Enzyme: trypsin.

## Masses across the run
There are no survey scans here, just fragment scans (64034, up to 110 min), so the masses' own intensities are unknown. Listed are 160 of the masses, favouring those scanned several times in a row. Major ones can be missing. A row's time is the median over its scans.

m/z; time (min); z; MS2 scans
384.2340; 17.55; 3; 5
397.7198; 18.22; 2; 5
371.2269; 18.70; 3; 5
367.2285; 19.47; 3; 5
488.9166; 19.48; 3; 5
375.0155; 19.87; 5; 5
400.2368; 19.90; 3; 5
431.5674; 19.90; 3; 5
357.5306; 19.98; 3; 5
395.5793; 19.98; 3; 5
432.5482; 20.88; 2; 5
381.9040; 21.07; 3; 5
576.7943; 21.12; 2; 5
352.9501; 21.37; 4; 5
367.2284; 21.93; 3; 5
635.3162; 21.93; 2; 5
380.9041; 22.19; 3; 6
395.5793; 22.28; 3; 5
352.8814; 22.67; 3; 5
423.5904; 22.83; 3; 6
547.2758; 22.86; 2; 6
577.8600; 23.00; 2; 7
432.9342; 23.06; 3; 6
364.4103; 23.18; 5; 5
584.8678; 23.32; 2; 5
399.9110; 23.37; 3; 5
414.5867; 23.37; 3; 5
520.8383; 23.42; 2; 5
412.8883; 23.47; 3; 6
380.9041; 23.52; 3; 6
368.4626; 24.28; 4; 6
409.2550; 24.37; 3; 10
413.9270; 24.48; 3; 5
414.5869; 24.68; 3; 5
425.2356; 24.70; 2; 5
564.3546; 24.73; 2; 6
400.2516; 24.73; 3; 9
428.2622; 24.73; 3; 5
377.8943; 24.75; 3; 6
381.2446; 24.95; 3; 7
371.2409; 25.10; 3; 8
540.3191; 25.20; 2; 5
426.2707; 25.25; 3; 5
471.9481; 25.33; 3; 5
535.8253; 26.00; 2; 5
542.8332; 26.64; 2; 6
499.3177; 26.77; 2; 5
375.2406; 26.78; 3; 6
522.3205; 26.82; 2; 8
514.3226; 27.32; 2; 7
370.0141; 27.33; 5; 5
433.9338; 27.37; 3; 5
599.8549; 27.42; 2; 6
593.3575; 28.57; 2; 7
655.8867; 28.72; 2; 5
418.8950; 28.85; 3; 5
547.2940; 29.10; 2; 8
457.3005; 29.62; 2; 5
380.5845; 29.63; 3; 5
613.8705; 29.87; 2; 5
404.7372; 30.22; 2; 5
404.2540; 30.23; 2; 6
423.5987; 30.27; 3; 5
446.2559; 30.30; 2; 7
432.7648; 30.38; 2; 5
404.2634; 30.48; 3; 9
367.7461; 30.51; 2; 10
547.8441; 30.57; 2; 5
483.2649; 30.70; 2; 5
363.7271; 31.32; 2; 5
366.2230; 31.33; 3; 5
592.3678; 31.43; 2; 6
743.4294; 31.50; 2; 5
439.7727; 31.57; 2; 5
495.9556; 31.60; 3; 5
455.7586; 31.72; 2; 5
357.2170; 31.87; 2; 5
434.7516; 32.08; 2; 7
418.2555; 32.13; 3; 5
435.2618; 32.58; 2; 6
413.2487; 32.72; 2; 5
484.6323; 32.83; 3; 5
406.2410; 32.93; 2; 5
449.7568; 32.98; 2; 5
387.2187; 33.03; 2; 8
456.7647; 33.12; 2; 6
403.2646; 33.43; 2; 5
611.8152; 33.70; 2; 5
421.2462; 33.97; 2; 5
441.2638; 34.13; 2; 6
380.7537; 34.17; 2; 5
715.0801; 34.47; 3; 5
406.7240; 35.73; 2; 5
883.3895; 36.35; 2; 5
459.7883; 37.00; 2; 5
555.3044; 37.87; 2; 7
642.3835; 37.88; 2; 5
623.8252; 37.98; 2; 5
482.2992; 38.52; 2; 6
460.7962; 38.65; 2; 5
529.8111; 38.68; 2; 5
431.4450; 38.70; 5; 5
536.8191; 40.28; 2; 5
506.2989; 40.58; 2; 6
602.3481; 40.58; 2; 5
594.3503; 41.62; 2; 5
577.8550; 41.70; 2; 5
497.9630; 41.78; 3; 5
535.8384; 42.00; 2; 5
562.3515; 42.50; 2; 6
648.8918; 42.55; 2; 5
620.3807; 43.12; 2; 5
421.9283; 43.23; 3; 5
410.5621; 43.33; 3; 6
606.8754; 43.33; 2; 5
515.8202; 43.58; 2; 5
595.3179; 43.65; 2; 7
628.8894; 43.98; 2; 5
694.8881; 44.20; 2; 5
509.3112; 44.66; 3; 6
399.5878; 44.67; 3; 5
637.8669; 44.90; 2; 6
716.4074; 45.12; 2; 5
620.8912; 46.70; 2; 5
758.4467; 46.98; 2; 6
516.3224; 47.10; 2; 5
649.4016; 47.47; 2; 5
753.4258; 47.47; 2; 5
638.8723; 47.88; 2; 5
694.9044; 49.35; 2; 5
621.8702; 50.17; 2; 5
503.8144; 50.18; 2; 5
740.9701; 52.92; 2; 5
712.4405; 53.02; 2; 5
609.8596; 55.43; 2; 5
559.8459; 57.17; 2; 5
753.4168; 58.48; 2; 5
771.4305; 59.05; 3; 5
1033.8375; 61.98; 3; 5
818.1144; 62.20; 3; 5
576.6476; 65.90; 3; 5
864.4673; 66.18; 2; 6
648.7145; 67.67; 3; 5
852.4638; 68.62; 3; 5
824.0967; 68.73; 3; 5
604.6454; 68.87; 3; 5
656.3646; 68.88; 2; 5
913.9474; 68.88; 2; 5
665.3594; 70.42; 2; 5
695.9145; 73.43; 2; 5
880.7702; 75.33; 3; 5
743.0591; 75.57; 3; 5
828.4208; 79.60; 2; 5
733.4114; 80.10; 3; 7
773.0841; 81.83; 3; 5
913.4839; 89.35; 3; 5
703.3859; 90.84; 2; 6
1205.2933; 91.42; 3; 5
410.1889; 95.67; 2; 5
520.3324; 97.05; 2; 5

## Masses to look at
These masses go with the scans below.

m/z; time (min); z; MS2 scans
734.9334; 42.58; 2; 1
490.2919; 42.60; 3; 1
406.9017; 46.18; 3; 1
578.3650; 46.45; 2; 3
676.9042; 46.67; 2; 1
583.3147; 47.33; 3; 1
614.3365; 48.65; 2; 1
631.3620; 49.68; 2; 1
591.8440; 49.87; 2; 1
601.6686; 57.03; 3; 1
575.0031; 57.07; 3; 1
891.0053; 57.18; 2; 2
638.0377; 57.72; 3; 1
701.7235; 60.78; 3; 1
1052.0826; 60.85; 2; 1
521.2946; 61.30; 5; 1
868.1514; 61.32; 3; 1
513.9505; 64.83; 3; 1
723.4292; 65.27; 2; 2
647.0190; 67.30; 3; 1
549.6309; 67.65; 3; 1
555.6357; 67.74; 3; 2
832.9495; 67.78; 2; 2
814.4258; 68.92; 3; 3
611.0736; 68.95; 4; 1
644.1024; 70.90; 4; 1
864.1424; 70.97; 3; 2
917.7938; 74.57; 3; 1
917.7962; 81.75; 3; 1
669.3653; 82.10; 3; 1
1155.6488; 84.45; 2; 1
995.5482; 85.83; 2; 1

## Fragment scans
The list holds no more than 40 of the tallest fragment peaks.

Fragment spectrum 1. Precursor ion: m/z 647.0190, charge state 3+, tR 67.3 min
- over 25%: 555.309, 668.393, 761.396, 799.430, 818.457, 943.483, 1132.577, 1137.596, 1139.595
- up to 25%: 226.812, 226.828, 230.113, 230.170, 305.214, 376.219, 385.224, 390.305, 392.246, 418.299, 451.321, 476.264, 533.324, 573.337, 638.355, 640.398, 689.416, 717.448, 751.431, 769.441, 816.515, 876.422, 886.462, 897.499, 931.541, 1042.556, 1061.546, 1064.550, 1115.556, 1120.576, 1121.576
Assignments: 573.337 (y5), 799.430 (y7), 886.462 (y8), 943.483 (y9), 1042.556 (y10), 392.246 (b1), 555.309 (b2), 668.393 (b3), 769.441 (b4), 897.499 (b5), 751.431 (b4-H2O), 640.398 (a3), 305.214 (cleaved tag)
Potential peptides: {"(tmtpro)-SYITQVGSPEVLADR": 0.99}

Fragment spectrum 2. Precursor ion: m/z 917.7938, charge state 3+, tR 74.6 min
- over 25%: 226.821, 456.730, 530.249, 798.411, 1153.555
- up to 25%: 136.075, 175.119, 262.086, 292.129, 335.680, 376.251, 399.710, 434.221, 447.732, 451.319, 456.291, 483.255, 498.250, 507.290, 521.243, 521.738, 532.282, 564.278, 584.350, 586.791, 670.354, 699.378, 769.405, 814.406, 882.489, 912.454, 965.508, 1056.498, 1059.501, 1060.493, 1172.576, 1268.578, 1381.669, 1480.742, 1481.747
Assignments: 175.119 (y1), 456.291 (y4), 584.350 (y5), 699.378 (y6), 814.406 (y7), 1056.498 (y9), 1153.555 (y10), 1268.578 (y11), 1381.669 (y12), 1480.742 (y13), 376.251 (b1), 507.290 (b2), 670.354 (b3), 798.411 (b4), 912.454 (b5), 1172.576 (b7), 262.086 (NM(ox) internal), 292.129 (YQ internal), 136.075 (immonium Y), 1481.747 (y13 13C)
Potential peptides: {"(tmtpro)-AMYQNM(ox)LVVIDPNQDDQPALR": 0.99}

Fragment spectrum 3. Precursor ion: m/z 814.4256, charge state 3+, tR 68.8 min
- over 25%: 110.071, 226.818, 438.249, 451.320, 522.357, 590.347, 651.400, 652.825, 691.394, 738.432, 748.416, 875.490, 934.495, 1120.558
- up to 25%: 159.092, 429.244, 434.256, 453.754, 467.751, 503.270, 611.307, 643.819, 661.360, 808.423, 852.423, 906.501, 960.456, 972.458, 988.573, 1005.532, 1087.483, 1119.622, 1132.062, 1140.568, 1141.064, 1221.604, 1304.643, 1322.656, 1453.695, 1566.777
Assignments: 451.320 (y1), 522.357 (y2), 651.400 (y3), 738.432 (y4), 875.490 (y5), 438.249 (y5++), 988.573 (y6), 1119.622 (y7), 661.360 (y9++), 434.256 (b1), 590.347 (b3), 691.394 (b4), 748.416 (b5), 934.495 (b6), 1005.532 (b7), 1120.558 (b8), 1221.604 (b9), 1322.656 (b10), 1453.695 (b11), 1566.777 (b12), 852.423 (b13++), 960.456 (b15++), 429.244 (y5-H2O++), 1304.643 (b10-H2O), 906.501 (a6), 808.423 (precursor-H2O+++), 110.071 (immonium H), 159.092 (immonium W)
Potential peptides: {"(tmtpro)-EGVTGWADTTMLHSEAK(tmtpro)": 0.99}

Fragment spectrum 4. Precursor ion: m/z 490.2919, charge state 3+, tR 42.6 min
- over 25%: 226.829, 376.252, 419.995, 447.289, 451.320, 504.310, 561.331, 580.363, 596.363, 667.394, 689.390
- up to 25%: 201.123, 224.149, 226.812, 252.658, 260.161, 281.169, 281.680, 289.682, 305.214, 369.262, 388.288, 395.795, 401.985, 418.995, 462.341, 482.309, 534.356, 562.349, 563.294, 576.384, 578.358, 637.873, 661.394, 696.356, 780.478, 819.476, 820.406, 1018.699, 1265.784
Assignments: 451.320 (y1), 580.363 (y2), 667.394 (y3), 780.478 (y4), 376.252 (b1), 447.289 (b2), 504.310 (b3), 561.331 (b4), 689.390 (b5), 562.349 (y2-H2O), 281.680 (y2-H2O++), 661.394 (a5), 201.123 (LS internal), 305.214 (cleaved tag)
Potential peptides: {"(tmtpro)-AAGGQLSEK(tmtpro)": 0.99}

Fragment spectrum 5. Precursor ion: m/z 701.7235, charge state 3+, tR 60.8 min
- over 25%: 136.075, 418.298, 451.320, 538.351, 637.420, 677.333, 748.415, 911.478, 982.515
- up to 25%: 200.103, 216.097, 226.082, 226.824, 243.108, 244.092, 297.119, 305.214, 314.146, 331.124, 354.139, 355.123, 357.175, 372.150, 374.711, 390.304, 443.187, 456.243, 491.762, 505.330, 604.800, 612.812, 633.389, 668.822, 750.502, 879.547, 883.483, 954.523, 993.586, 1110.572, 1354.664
Assignments: 451.320 (y1), 538.351 (y2), 637.420 (y3), 750.502 (y4), 879.547 (y5), 993.586 (y6), 418.298 (b1), 505.330 (b2), 633.389 (b3), 748.415 (b4), 911.478 (b5), 982.515 (b6), 1110.572 (b7), 390.304 (a1), 883.483 (a5), 954.523 (a6), 200.103 (AQ internal), 216.097 (SQ internal), 243.108 (QN internal), 244.092 (QD internal), 314.146 (AQN internal), 331.124 (SQD internal), 354.139 (QNE-H2O internal), 357.175 (NEI internal), 372.150 (QNE internal), 443.187 (AQNE internal), 456.243 (NEIV internal), 136.075 (immonium Y), 305.214 (cleaved tag)
Potential peptides: {"(tmtpro)-ISQDYAQNEIVSK(tmtpro)": 0.99}

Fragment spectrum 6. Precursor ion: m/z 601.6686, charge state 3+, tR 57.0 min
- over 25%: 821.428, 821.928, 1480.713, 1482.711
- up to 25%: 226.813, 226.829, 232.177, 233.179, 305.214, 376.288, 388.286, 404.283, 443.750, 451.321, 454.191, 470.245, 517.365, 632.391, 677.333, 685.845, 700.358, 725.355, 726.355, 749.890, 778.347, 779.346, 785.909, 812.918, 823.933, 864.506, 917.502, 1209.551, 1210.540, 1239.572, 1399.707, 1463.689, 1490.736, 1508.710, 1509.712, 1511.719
Assignments: none
Potential peptides: no confident match

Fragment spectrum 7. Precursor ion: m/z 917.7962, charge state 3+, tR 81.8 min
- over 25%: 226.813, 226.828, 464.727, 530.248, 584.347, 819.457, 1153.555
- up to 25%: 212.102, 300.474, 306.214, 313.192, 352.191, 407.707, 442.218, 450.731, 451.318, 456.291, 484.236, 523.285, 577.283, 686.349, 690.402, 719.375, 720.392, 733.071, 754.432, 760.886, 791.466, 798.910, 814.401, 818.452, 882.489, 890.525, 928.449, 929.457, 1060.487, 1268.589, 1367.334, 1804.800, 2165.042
The same precursor as scan 2, but 7 min later. A modification may sit on another residue here, which would move the fragments between the two sites. The peaks in common include scan 2's y4, y5, y10 and y11.
Assignments: 456.291 (y4), 584.347 (y5), 407.707 (y7++), 1153.555 (y10), 577.283 (y10++), 1268.589 (y11), 523.285 (b2), 686.349 (b3), 814.401 (b4), 928.449 (b5)
Potential peptides: {"(tmtpro)-AM(ox)YQNMLVVIDPNQDDQPALR": 0.90}

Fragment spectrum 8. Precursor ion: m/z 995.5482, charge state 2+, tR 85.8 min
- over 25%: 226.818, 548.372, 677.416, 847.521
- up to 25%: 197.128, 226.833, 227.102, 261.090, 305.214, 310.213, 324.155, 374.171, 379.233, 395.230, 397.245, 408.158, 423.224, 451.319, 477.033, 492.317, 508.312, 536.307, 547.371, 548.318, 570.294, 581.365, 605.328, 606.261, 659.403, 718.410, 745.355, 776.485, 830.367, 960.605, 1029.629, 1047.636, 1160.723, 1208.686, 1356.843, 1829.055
Assignments: 451.319 (y1), 548.372 (y2), 677.416 (y3), 776.485 (y4), 847.521 (y5), 960.605 (y6), 1047.636 (y7), 1160.723 (y8), 1356.843 (y10), 261.090 (b2), 408.158 (b3), 830.367 (b7), 659.403 (y3-H2O), 1029.629 (y7-H2O), 197.128 (PV internal), 227.102 (PE internal), 310.213 (PVI internal), 324.155 (PEP internal), 374.171 (EFP internal), 397.245 (PVIS internal), 423.224 (PEPV internal), 536.307 (PEPVI internal), 581.365 (PVISIA internal), 305.214 (cleaved tag)
Potential peptides: {"MEFPEPVISIAVEPK(tmtpro)": 0.99}

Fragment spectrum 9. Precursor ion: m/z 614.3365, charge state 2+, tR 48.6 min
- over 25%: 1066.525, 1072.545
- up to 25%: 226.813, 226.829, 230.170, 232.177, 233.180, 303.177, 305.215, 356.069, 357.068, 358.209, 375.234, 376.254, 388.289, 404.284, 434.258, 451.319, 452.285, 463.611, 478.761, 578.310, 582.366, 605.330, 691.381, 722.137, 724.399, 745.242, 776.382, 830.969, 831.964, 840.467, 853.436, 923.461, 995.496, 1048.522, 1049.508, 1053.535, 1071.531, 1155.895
Assignments: 375.234 (y3), 776.382 (y8), 452.285 (b1), 724.399 (b5), 853.436 (b6), 1053.535 (b8), 358.209 (y3-NH3), 582.366 (a3), 605.330 (precursor-H2O++), 305.215 (cleaved tag)
Potential peptides: {"(tmtpro)-FASGGELSR": 0.90}

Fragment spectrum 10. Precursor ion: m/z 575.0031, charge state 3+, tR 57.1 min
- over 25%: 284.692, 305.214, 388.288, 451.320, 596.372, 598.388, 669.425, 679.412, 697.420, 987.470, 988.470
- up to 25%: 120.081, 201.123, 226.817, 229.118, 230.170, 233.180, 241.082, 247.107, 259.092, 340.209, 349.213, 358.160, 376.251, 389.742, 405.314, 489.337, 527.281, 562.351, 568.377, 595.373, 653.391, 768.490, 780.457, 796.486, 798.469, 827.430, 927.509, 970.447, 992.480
Assignments: 451.320 (y1), 598.388 (y2), 669.425 (y3), 798.469 (y4), 927.509 (y5), 596.372 (b2), 697.420 (b3), 349.213 (b3++), 796.486 (b4), 780.457 (y4-H2O), 679.412 (b3-H2O), 340.209 (b3-H2O++), 389.742 (b4-H2O++), 405.314 (a1), 568.377 (a2), 768.490 (a4), 201.123 (TV internal), 229.118 (VE internal), 241.082 (EE-H2O internal), 259.092 (EE internal), 358.160 (VEE internal), 120.081 (immonium F), 305.214 (cleaved tag)
Potential peptides: {"K(tmtpro)YTVEEAFK(tmtpro)": 0.90}

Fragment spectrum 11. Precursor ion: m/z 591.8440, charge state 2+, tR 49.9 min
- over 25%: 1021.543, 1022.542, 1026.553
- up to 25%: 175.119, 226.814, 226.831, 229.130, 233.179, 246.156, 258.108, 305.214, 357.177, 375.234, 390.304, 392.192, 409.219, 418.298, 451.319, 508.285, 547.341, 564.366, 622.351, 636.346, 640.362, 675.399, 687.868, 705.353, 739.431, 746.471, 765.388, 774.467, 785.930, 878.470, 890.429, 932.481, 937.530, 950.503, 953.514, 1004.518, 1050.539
Assignments: 175.119 (y1), 246.156 (y2), 409.219 (y3), 508.285 (y4), 636.346 (y5), 765.388 (y6), 418.298 (b1), 547.341 (b2), 675.399 (b3), 774.467 (b4), 937.530 (b5), 229.130 (y2-NH3), 392.192 (y3-NH3), 390.304 (a1), 746.471 (a4), 357.177 (EQV internal), 305.214 (cleaved tag)
Potential peptides: {"(tmtpro)-IEQVYAR": 0.99}

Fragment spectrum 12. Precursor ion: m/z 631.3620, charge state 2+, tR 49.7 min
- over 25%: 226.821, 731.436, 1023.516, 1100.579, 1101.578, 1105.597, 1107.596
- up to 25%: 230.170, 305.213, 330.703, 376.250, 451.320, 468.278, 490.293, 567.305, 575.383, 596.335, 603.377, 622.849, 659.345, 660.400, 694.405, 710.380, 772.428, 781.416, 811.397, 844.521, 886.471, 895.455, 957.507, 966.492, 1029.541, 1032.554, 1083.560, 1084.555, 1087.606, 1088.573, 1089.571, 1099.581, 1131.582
Assignments: 659.345 (y6), 772.428 (y7), 886.471 (y8), 376.250 (b1), 490.293 (b2), 603.377 (b3), 660.400 (b4), 731.436 (b5), 844.521 (b6), 1087.606 (b8), 575.383 (a3), 622.849 (precursor-NH3++), 305.213 (cleaved tag)
Potential peptides: {"(tmtpro)-ANLGALQN(deam)R": 0.65, "(tmtpro)-ANLGALQ(deam)NR": 0.35}
Same sequence; the site is what is uncertain.

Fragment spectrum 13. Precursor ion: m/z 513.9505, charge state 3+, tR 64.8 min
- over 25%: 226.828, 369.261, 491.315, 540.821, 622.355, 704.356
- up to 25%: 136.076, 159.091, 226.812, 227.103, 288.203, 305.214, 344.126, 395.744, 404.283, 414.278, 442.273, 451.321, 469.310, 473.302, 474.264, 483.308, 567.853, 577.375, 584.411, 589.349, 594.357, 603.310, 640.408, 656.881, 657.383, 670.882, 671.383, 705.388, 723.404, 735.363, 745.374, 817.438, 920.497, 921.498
Assignments: 288.203 (y2), 474.264 (y4), 603.310 (y5), 704.356 (y6), 817.438 (y7), 404.283 (b1), 491.315 (b2), 622.355 (b3), 723.404 (b4), 473.302 (b2-H2O), 705.388 (b4-H2O), 594.357 (a3), 305.214 (cleaved tag)
Potential peptides: {"(tmtpro)-VSMTLTEGEIR": 0.99}

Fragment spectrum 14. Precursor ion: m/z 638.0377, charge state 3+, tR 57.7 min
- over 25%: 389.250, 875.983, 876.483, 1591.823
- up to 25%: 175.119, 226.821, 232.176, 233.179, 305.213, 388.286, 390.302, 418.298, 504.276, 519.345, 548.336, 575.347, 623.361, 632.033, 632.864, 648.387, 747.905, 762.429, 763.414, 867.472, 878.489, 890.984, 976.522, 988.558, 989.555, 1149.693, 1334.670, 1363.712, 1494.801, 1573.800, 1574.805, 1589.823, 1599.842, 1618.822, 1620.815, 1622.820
Assignments: 175.119 (y1), 389.250 (y3), 504.276 (y4), 1149.693 (y7), 575.347 (y7++), 632.864 (y8++), 1494.801 (y10), 747.905 (y10++), 418.298 (b1), 519.345 (b2), 648.387 (b3), 763.414 (b4), 976.522 (b6), 762.429 (b8++), 390.302 (a1), 632.033 (precursor-H2O+++), 305.213 (cleaved tag)
Potential peptides: {"(tmtpro)-LTEDNVK(tmtpro)DTLR": 0.99}

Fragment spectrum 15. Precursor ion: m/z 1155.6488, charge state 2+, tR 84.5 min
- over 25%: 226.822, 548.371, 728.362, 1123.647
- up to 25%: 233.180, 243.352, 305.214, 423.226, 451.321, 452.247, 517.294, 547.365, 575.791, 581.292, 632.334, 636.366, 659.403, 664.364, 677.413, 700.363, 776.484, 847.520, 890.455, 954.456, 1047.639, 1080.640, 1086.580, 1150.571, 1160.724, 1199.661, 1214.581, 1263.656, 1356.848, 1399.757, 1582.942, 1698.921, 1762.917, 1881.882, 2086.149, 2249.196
Against scan 8, this peptide measures about 320.20 Da heavier. Shared peaks include scan 8's y1, y2, y3, y4, y5, y7, y8 and y10. Moved by the same mass: that scan's b2 to 581.292, b3 to 728.362, b7 to 1150.571.
Assignments: 451.321 (y1), 548.371 (y2), 677.413 (y3), 776.484 (y4), 847.520 (y5), 1047.639 (y7), 1160.724 (y8), 1356.848 (y10), 1582.942 (y12), 452.247 (b1), 581.292 (b2), 728.362 (b3), 954.456 (b5), 1150.571 (b7), 1263.656 (b8), 1762.917 (b13), 659.403 (y3-H2O), 517.294 (b2-CH4SO), 664.364 (b3-CH4SO), 890.455 (b5-CH4SO), 1086.580 (b7-CH4SO), 1199.661 (b8-CH4SO), 1698.921 (b13-CH4SO), 700.363 (a3), 1123.647 (precursor-CH4SO++), 423.226 (PEPV internal), 305.214 (cleaved tag)
Potential peptides: {"(tmtpro)-M(ox)EFPEPVISIAVEPK(tmtpro)": 0.99}

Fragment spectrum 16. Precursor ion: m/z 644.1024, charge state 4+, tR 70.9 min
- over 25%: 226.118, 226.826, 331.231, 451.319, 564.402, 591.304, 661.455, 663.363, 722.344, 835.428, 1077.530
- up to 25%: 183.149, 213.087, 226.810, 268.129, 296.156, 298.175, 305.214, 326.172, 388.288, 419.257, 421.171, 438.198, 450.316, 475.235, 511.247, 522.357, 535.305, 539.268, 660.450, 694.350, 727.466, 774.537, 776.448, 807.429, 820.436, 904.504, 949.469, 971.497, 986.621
Assignments: 451.319 (y1), 564.402 (y2), 661.455 (y3), 331.231 (y3++), 774.537 (y4), 986.621 (y6), 419.257 (b1), 591.304 (b3), 722.344 (b4), 835.428 (b5), 949.469 (b6), 1077.530 (b7), 694.350 (a4), 807.429 (a5), 213.087 (PD internal), 226.118 (QP internal), 326.172 (PDI internal), 438.198 (PQPD internal), 511.247 (PSTPQ internal), 305.214 (cleaved tag)
Potential peptides: {"(tmtpro)-NGDMLNQPSTPQPDIPLK(tmtpro)": 0.99}

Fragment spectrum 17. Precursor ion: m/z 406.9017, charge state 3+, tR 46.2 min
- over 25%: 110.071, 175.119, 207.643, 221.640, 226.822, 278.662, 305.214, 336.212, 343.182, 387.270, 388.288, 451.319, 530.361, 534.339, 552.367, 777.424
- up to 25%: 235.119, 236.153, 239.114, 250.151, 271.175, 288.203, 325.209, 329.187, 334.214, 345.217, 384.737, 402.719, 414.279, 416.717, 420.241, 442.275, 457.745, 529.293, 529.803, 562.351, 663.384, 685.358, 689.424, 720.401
Assignments: 175.119 (y1), 288.203 (y2), 387.270 (y3), 534.339 (y4), 663.384 (y5), 720.401 (y6), 777.424 (y7), 442.275 (b1), 221.640 (b1++), 250.151 (b2++), 278.662 (b3++), 685.358 (b4), 343.182 (b4++), 416.717 (b5++), 271.175 (y2-NH3), 414.279 (a1), 110.071 (immonium H), 305.214 (cleaved tag)
Potential peptides: {"(tmtpro)-HGGEFVLR": 0.99}

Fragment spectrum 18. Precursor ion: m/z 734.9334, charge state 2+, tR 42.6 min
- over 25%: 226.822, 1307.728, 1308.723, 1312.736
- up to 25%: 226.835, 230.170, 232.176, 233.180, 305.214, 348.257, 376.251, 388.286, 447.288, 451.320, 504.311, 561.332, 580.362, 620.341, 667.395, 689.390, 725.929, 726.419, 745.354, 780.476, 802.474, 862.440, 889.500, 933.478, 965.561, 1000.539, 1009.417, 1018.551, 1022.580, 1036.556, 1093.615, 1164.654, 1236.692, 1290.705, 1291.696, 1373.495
The same neutral mass as scan 4, in a different charge state and at about the same time. Shared peaks include that scan's b2, b3, b4, b5, y1, y2, y3 and y4.
Assignments: 451.320 (y1), 580.362 (y2), 667.395 (y3), 780.476 (y4), 965.561 (y6), 1022.580 (y7), 1093.615 (y8), 376.251 (b1), 447.288 (b2), 504.311 (b3), 561.332 (b4), 689.390 (b5), 802.474 (b6), 889.500 (b7), 1018.551 (b8), 1000.539 (b8-H2O), 348.257 (a1), 725.929 (precursor-H2O++), 726.419 (precursor-NH3++), 305.214 (cleaved tag)
Potential peptides: {"(tmtpro)-AAGGQLSEK(tmtpro)": 0.99}

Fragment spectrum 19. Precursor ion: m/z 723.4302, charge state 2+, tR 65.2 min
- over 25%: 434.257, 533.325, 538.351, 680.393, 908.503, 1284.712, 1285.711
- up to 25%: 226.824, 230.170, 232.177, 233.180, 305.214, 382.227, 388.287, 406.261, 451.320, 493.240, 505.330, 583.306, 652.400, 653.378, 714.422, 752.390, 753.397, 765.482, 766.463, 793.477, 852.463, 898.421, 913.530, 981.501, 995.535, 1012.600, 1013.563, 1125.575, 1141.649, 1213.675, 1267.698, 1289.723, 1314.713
Assignments: 451.320 (y1), 538.351 (y2), 653.378 (y3), 766.463 (y4), 913.530 (y5), 1012.600 (y6), 434.257 (b1), 533.325 (b2), 680.393 (b3), 793.477 (b4), 908.503 (b5), 995.535 (b6), 406.261 (a1), 505.330 (a2), 652.400 (a3), 765.482 (a4), 714.422 (precursor-H2O++), 305.214 (cleaved tag)
Potential peptides: {"(tmtpro)-EVFLDSK(tmtpro)": 0.99}

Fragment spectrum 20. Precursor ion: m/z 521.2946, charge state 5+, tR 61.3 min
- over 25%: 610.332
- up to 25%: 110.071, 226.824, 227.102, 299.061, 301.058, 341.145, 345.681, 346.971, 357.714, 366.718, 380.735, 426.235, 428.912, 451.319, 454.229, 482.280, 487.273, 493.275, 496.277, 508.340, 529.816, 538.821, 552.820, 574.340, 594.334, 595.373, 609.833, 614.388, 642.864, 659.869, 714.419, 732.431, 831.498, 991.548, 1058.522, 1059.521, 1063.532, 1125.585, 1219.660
Assignments: 451.319 (y1), 508.340 (y2), 595.373 (y3), 732.431 (y4), 366.718 (y4++), 831.498 (y5), 529.816 (y7++), 594.334 (y8++), 642.864 (y9++), 428.912 (y9+++), 380.735 (b4++), 991.548 (b7), 496.277 (b7++), 552.820 (b8++), 1219.660 (b9), 610.332 (b9++), 659.869 (b10++), 714.419 (y4-H2O), 357.714 (y4-H2O++), 614.388 (b3-NH3), 487.273 (b7-H2O++), 227.102 (PE internal), 341.145 (PEN internal), 454.229 (PENI internal), 110.071 (immonium H)
Potential peptides: {"(tmtpro)-RGIEGSSLDVPENIVHSGK(tmtpro)": 0.99}

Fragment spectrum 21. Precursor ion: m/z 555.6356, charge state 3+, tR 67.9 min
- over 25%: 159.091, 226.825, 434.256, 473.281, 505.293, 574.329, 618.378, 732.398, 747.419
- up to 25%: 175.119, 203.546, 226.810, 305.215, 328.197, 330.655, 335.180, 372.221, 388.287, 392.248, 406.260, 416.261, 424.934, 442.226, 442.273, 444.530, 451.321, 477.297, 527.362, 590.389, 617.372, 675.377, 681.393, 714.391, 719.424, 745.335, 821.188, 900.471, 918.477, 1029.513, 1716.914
Assignments: 175.119 (y1), 416.261 (y4), 473.281 (y5), 574.329 (y6), 675.377 (y7), 732.398 (y8), 918.477 (y9), 434.256 (b1), 505.293 (b2), 618.378 (b3), 747.419 (b4), 328.197 (y3-NH3), 714.391 (y8-H2O), 900.471 (y9-H2O), 1029.513 (y10-H2O), 406.260 (a1), 477.297 (a2), 719.424 (a4), 159.091 (immonium W), 305.215 (cleaved tag)
Potential peptides: {"(tmtpro)-EALEWGTTGAGLR": 0.99}

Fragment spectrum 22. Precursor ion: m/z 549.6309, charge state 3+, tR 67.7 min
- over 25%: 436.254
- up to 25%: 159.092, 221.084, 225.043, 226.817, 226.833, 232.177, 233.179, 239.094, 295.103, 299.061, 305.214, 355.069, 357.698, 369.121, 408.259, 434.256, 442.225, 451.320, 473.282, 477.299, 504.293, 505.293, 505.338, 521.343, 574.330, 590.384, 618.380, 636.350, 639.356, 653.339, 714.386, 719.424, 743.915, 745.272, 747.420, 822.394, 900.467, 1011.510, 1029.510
Against scan 21, this peptide measures about 18.01 Da lighter. Shared peaks include scan 21's b1, b2, b3, b4, y5 and y6. Moved by the same mass: that scan's y8 to 714.386, y9 to 900.467.
Assignments: 473.282 (y5), 574.330 (y6), 714.386 (y8), 357.698 (y8++), 900.467 (y9), 1029.510 (y10), 434.256 (b1), 505.293 (b2), 618.380 (b3), 747.420 (b4), 639.356 (y7-H2O), 442.225 (y9-NH3++), 477.299 (a2), 590.384 (a3), 719.424 (a4), 159.092 (immonium W), 305.214 (cleaved tag)
Potential peptides: {"(tmtpro)-EALEWGT(-h2o)TGAGLR": 0.85, "something unlisted": 0.15}

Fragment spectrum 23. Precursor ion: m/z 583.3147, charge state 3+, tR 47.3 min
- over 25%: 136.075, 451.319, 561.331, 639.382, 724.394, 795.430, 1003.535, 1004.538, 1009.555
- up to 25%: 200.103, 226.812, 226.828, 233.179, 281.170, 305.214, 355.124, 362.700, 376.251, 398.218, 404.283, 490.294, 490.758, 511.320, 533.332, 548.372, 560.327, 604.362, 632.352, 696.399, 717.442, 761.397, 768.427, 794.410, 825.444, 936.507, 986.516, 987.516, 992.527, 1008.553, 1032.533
Assignments: 451.319 (y1), 639.382 (y3), 768.427 (y4), 825.444 (y5), 376.251 (b1), 490.294 (b2), 561.331 (b3), 724.394 (b4), 795.430 (b5), 533.332 (a3), 696.399 (a4), 200.103 (AQ internal), 136.075 (immonium Y), 305.214 (cleaved tag)
Potential peptides: {"(tmtpro)-ANAYAQGEGMK(tmtpro)": 0.99}

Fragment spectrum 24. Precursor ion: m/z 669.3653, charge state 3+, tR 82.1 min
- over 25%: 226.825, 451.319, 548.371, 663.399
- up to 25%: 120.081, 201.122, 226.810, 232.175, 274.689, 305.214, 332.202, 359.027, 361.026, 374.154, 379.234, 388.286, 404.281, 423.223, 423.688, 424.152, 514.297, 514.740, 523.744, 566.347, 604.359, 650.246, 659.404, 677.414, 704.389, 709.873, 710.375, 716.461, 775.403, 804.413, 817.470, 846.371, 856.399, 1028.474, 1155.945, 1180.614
Relative to scan 15, the neutral mass is about 304.21 Da lighter. Shared peaks include scan 15's y1, y2 and y3. Moved by the same mass: that scan's b3 to 424.152, b5 to 650.246, b7 to 846.371.
Assignments: 451.319 (y1), 548.371 (y2), 274.689 (y2++), 677.414 (y3), 424.152 (b3), 650.246 (b5), 846.371 (b7), 659.404 (y3-H2O), 1028.474 (b9-H2O), 201.122 (IS internal), 423.223 (PEPV internal), 120.081 (immonium F), 305.214 (cleaved tag)
Potential peptides: {"M(ox)EFPEPVISIAVEPK(tmtpro)": 0.90}

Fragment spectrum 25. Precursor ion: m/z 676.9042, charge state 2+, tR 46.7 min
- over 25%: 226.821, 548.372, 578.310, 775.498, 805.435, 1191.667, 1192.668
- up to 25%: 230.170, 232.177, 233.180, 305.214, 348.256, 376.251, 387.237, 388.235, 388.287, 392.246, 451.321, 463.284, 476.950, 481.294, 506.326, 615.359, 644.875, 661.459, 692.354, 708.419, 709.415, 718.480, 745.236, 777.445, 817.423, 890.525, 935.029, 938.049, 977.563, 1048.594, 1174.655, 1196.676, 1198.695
Assignments: 451.321 (y1), 548.372 (y2), 661.459 (y3), 718.480 (y4), 775.498 (y5), 890.525 (y6), 977.563 (y7), 376.251 (b1), 463.284 (b2), 578.310 (b3), 692.354 (b5), 805.435 (b6), 348.256 (a1), 777.445 (a6), 305.214 (cleaved tag)
Potential peptides: {"(tmtpro)-ASN(deam)GGLPK(tmtpro)": 0.99}

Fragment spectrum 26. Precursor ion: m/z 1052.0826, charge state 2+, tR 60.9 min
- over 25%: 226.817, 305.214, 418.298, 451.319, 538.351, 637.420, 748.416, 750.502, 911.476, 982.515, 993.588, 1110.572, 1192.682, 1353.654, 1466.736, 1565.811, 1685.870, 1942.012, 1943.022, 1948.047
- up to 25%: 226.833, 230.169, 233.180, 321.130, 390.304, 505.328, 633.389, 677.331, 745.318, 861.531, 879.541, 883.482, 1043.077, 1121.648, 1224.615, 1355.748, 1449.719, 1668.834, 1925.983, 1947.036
The same neutral mass as scan 5, in a different charge state and at about the same time. Recurring here: scan 5's b6, b7, y1, y2, y3, y4, y5 and y6.
Assignments: 451.319 (y1), 538.351 (y2), 637.420 (y3), 750.502 (y4), 879.541 (y5), 993.588 (y6), 1121.648 (y7), 1192.682 (y8), 1355.748 (y9), 1685.870 (y12), 418.298 (b1), 505.328 (b2), 633.389 (b3), 748.416 (b4), 911.476 (b5), 982.515 (b6), 1110.572 (b7), 1224.615 (b8), 1353.654 (b9), 1466.736 (b10), 1565.811 (b11), 861.531 (y5-H2O), 1668.834 (y12-NH3), 1449.719 (b10-NH3), 390.304 (a1), 883.482 (a5), 1043.077 (precursor-H2O++), 305.214 (cleaved tag)
Potential peptides: {"(tmtpro)-ISQDYAQNEIVSK(tmtpro)": 0.99}

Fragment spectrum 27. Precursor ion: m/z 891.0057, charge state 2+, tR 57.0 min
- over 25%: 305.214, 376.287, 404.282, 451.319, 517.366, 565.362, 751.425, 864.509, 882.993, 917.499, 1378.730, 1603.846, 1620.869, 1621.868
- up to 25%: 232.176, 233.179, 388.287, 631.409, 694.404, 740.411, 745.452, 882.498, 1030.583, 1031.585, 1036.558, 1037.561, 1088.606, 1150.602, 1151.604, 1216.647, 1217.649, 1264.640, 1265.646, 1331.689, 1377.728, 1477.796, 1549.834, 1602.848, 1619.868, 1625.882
Assignments: 451.319 (y1), 565.362 (y2), 694.404 (y3), 751.425 (y4), 864.509 (y5), 1036.558 (y7), 1150.602 (y8), 1264.640 (y9), 1377.728 (y10), 404.282 (b1), 517.366 (b2), 631.409 (b3), 745.452 (b4), 917.499 (b6), 1030.583 (b7), 1216.647 (b9), 376.287 (a1), 882.498 (precursor-NH3++), 305.214 (cleaved tag), 1031.585 (b7 13C), 1037.561 (y7 13C), 1151.604 (y8 13C)
Potential peptides: {"(tmtpro)-VLNNGDLGENK(tmtpro)": 0.99}

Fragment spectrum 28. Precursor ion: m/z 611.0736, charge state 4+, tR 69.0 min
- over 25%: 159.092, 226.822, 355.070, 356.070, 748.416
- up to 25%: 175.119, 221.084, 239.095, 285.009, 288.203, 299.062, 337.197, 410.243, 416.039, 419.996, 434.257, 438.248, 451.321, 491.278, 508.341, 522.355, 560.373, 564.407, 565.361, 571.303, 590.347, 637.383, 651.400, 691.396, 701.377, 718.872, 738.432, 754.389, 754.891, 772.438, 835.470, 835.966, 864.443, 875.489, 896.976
The same neutral mass as scan 3, in a different charge state and at about the same time. Recurring here: that scan's b4, b5, y1, y2, y3, y4, y5 and y5++.
Assignments: 451.321 (y1), 522.355 (y2), 651.400 (y3), 738.432 (y4), 875.489 (y5), 438.248 (y5++), 718.872 (y10++), 754.389 (y11++), 434.257 (b1), 491.278 (b2), 590.347 (b3), 691.396 (b4), 748.416 (b5), 159.092 (immonium W), 754.891 (y11++ 13C)
Potential peptides: {"(tmtpro)-EGVTGWADTTMLHSEAK(tmtpro)": 0.99}

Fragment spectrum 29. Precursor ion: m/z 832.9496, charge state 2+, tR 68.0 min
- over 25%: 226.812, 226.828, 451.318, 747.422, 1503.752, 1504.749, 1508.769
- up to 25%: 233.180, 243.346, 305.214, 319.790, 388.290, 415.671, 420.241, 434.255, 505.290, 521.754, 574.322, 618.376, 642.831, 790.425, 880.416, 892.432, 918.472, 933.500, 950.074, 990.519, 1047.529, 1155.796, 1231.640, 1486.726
Same neutral mass as scan 21, at another charge and at about the same time. The peaks in common include that scan's b1, b2, b3, b4, y6 and y9.
Assignments: 574.322 (y6), 918.472 (y9), 1047.529 (y10), 1231.640 (y12), 434.255 (b1), 505.290 (b2), 618.376 (b3), 747.422 (b4), 933.500 (b5), 990.519 (b6), 305.214 (cleaved tag)
Potential peptides: {"(tmtpro)-EALEWGTTGAGLR": 0.99}

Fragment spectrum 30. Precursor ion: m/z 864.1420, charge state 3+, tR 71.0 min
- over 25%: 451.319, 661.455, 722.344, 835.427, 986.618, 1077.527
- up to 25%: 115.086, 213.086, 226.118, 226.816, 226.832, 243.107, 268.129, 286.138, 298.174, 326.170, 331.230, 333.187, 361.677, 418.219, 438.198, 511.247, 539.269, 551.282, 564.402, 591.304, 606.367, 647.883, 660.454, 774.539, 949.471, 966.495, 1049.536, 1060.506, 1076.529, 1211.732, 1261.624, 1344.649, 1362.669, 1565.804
Assignments: 451.319 (y1), 564.402 (y2), 661.455 (y3), 331.230 (y3++), 774.539 (y4), 986.618 (y6), 1211.732 (y8), 606.367 (y8++), 591.304 (b3), 722.344 (b4), 835.427 (b5), 949.471 (b6), 1077.527 (b7), 647.883 (y9-H2O++), 1060.506 (b7-NH3), 1049.536 (a7), 213.086 (PD internal), 226.118 (PQ internal), 243.107 (NQ internal), 268.129 (STP-H2O internal), 286.138 (STP internal), 326.170 (PDI internal), 438.198 (PQPD internal), 551.282 (PQPDI internal)
Potential peptides: {"(tmtpro)-NGDMLNQP(ox)STPQPDIPLK(tmtpro) picked at isotope +1": 0.40, "(tmtpro)-NGDMLNQPSTP(ox)QPDIPLK(tmtpro) picked at isotope +1": 0.40, "something unlisted": 0.20}
Same sequence; the site is what is uncertain.

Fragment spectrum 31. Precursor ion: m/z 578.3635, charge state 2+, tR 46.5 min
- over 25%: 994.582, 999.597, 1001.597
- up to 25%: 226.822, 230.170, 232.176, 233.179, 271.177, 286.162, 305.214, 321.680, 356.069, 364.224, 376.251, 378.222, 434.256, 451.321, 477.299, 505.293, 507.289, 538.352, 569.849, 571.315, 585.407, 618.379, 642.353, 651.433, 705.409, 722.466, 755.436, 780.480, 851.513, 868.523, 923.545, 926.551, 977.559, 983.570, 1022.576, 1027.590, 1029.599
Assignments: 585.407 (y5), 722.466 (y6), 434.256 (b1), 571.315 (b2), 642.353 (b3), 755.436 (b4), 378.222 (b4++), 868.523 (b5), 271.177 (y2-NH3), 569.849 (precursor-NH3++), 305.214 (cleaved tag)
Potential peptides: {"(tmtpro)-EHAILLR": 0.98}

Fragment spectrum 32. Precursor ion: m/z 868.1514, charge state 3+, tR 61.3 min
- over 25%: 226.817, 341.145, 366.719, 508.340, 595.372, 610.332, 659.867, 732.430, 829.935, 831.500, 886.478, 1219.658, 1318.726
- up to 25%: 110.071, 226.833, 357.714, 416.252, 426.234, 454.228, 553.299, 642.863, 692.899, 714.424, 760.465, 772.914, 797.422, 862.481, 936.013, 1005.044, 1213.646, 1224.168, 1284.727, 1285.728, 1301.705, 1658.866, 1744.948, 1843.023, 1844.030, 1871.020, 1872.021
The same neutral mass as scan 20, in a different charge state and at about the same time. The peaks in common include scan 20's b9++, b10++, y2, y3, y4, y4++, y5 and y9++.
Assignments: 508.340 (y2), 595.372 (y3), 732.430 (y4), 366.719 (y4++), 831.500 (y5), 416.252 (y5++), 1284.727 (y9), 642.863 (y9++), 760.465 (b4), 1219.658 (b9), 610.332 (b9++), 1318.726 (b10), 659.867 (b10++), 772.914 (b12++), 1658.866 (b13), 829.935 (b13++), 886.478 (b14++), 1871.020 (b15), 936.013 (b15++), 714.424 (y4-H2O), 357.714 (y4-H2O++), 1301.705 (b10-NH3), 1843.023 (a15), 862.481 (precursor-NH3+++), 341.145 (PEN internal), 454.228 (PENI internal), 553.299 (PENIV internal), 110.071 (immonium H), 1285.728 (y9 13C), 1844.030 (a15 13C), 1872.021 (b15 13C)
Potential peptides: {"(tmtpro)-RGIEGSSLDVPENIVHSGK(tmtpro)": 0.99}

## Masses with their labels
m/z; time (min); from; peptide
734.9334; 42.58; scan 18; (tmtpro)-AAGGQLSEK(tmtpro)
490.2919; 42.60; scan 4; (tmtpro)-AAGGQLSEK(tmtpro)
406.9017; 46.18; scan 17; (tmtpro)-HGGEFVLR
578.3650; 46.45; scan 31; (tmtpro)-EHAILLR
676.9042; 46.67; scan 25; (tmtpro)-ASN(deam)GGLPK(tmtpro)
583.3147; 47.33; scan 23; (tmtpro)-ANAYAQGEGMK(tmtpro)
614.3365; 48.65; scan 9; (tmtpro)-FASGGELSR
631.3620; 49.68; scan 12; (tmtpro)-ANLGALQN(deam)R (site uncertain)
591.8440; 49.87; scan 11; (tmtpro)-IEQVYAR
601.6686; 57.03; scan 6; not assigned
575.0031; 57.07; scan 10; K(tmtpro)YTVEEAFK(tmtpro)
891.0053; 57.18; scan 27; (tmtpro)-VLNNGDLGENK(tmtpro)
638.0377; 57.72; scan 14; (tmtpro)-LTEDNVK(tmtpro)DTLR
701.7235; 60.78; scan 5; (tmtpro)-ISQDYAQNEIVSK(tmtpro)
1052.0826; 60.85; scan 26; (tmtpro)-ISQDYAQNEIVSK(tmtpro)
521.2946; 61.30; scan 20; (tmtpro)-RGIEGSSLDVPENIVHSGK(tmtpro)
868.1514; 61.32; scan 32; (tmtpro)-RGIEGSSLDVPENIVHSGK(tmtpro)
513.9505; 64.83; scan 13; (tmtpro)-VSMTLTEGEIR
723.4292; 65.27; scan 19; (tmtpro)-EVFLDSK(tmtpro)
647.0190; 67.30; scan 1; (tmtpro)-SYITQVGSPEVLADR
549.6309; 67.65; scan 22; (tmtpro)-EALEWGT(-h2o)TGAGLR
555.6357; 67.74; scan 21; (tmtpro)-EALEWGTTGAGLR
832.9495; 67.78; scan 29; (tmtpro)-EALEWGTTGAGLR
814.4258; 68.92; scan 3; (tmtpro)-EGVTGWADTTMLHSEAK(tmtpro)
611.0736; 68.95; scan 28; (tmtpro)-EGVTGWADTTMLHSEAK(tmtpro)
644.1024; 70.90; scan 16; (tmtpro)-NGDMLNQPSTPQPDIPLK(tmtpro)
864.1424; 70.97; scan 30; (tmtpro)-NGDMLNQP(ox)STPQPDIPLK(tmtpro) picked at isotope +1 (site uncertain)
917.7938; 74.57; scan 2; (tmtpro)-AMYQNM(ox)LVVIDPNQDDQPALR
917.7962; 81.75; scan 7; (tmtpro)-AM(ox)YQNMLVVIDPNQDDQPALR
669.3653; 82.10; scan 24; M(ox)EFPEPVISIAVEPK(tmtpro)
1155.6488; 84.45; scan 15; (tmtpro)-M(ox)EFPEPVISIAVEPK(tmtpro)
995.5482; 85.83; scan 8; MEFPEPVISIAVEPK(tmtpro)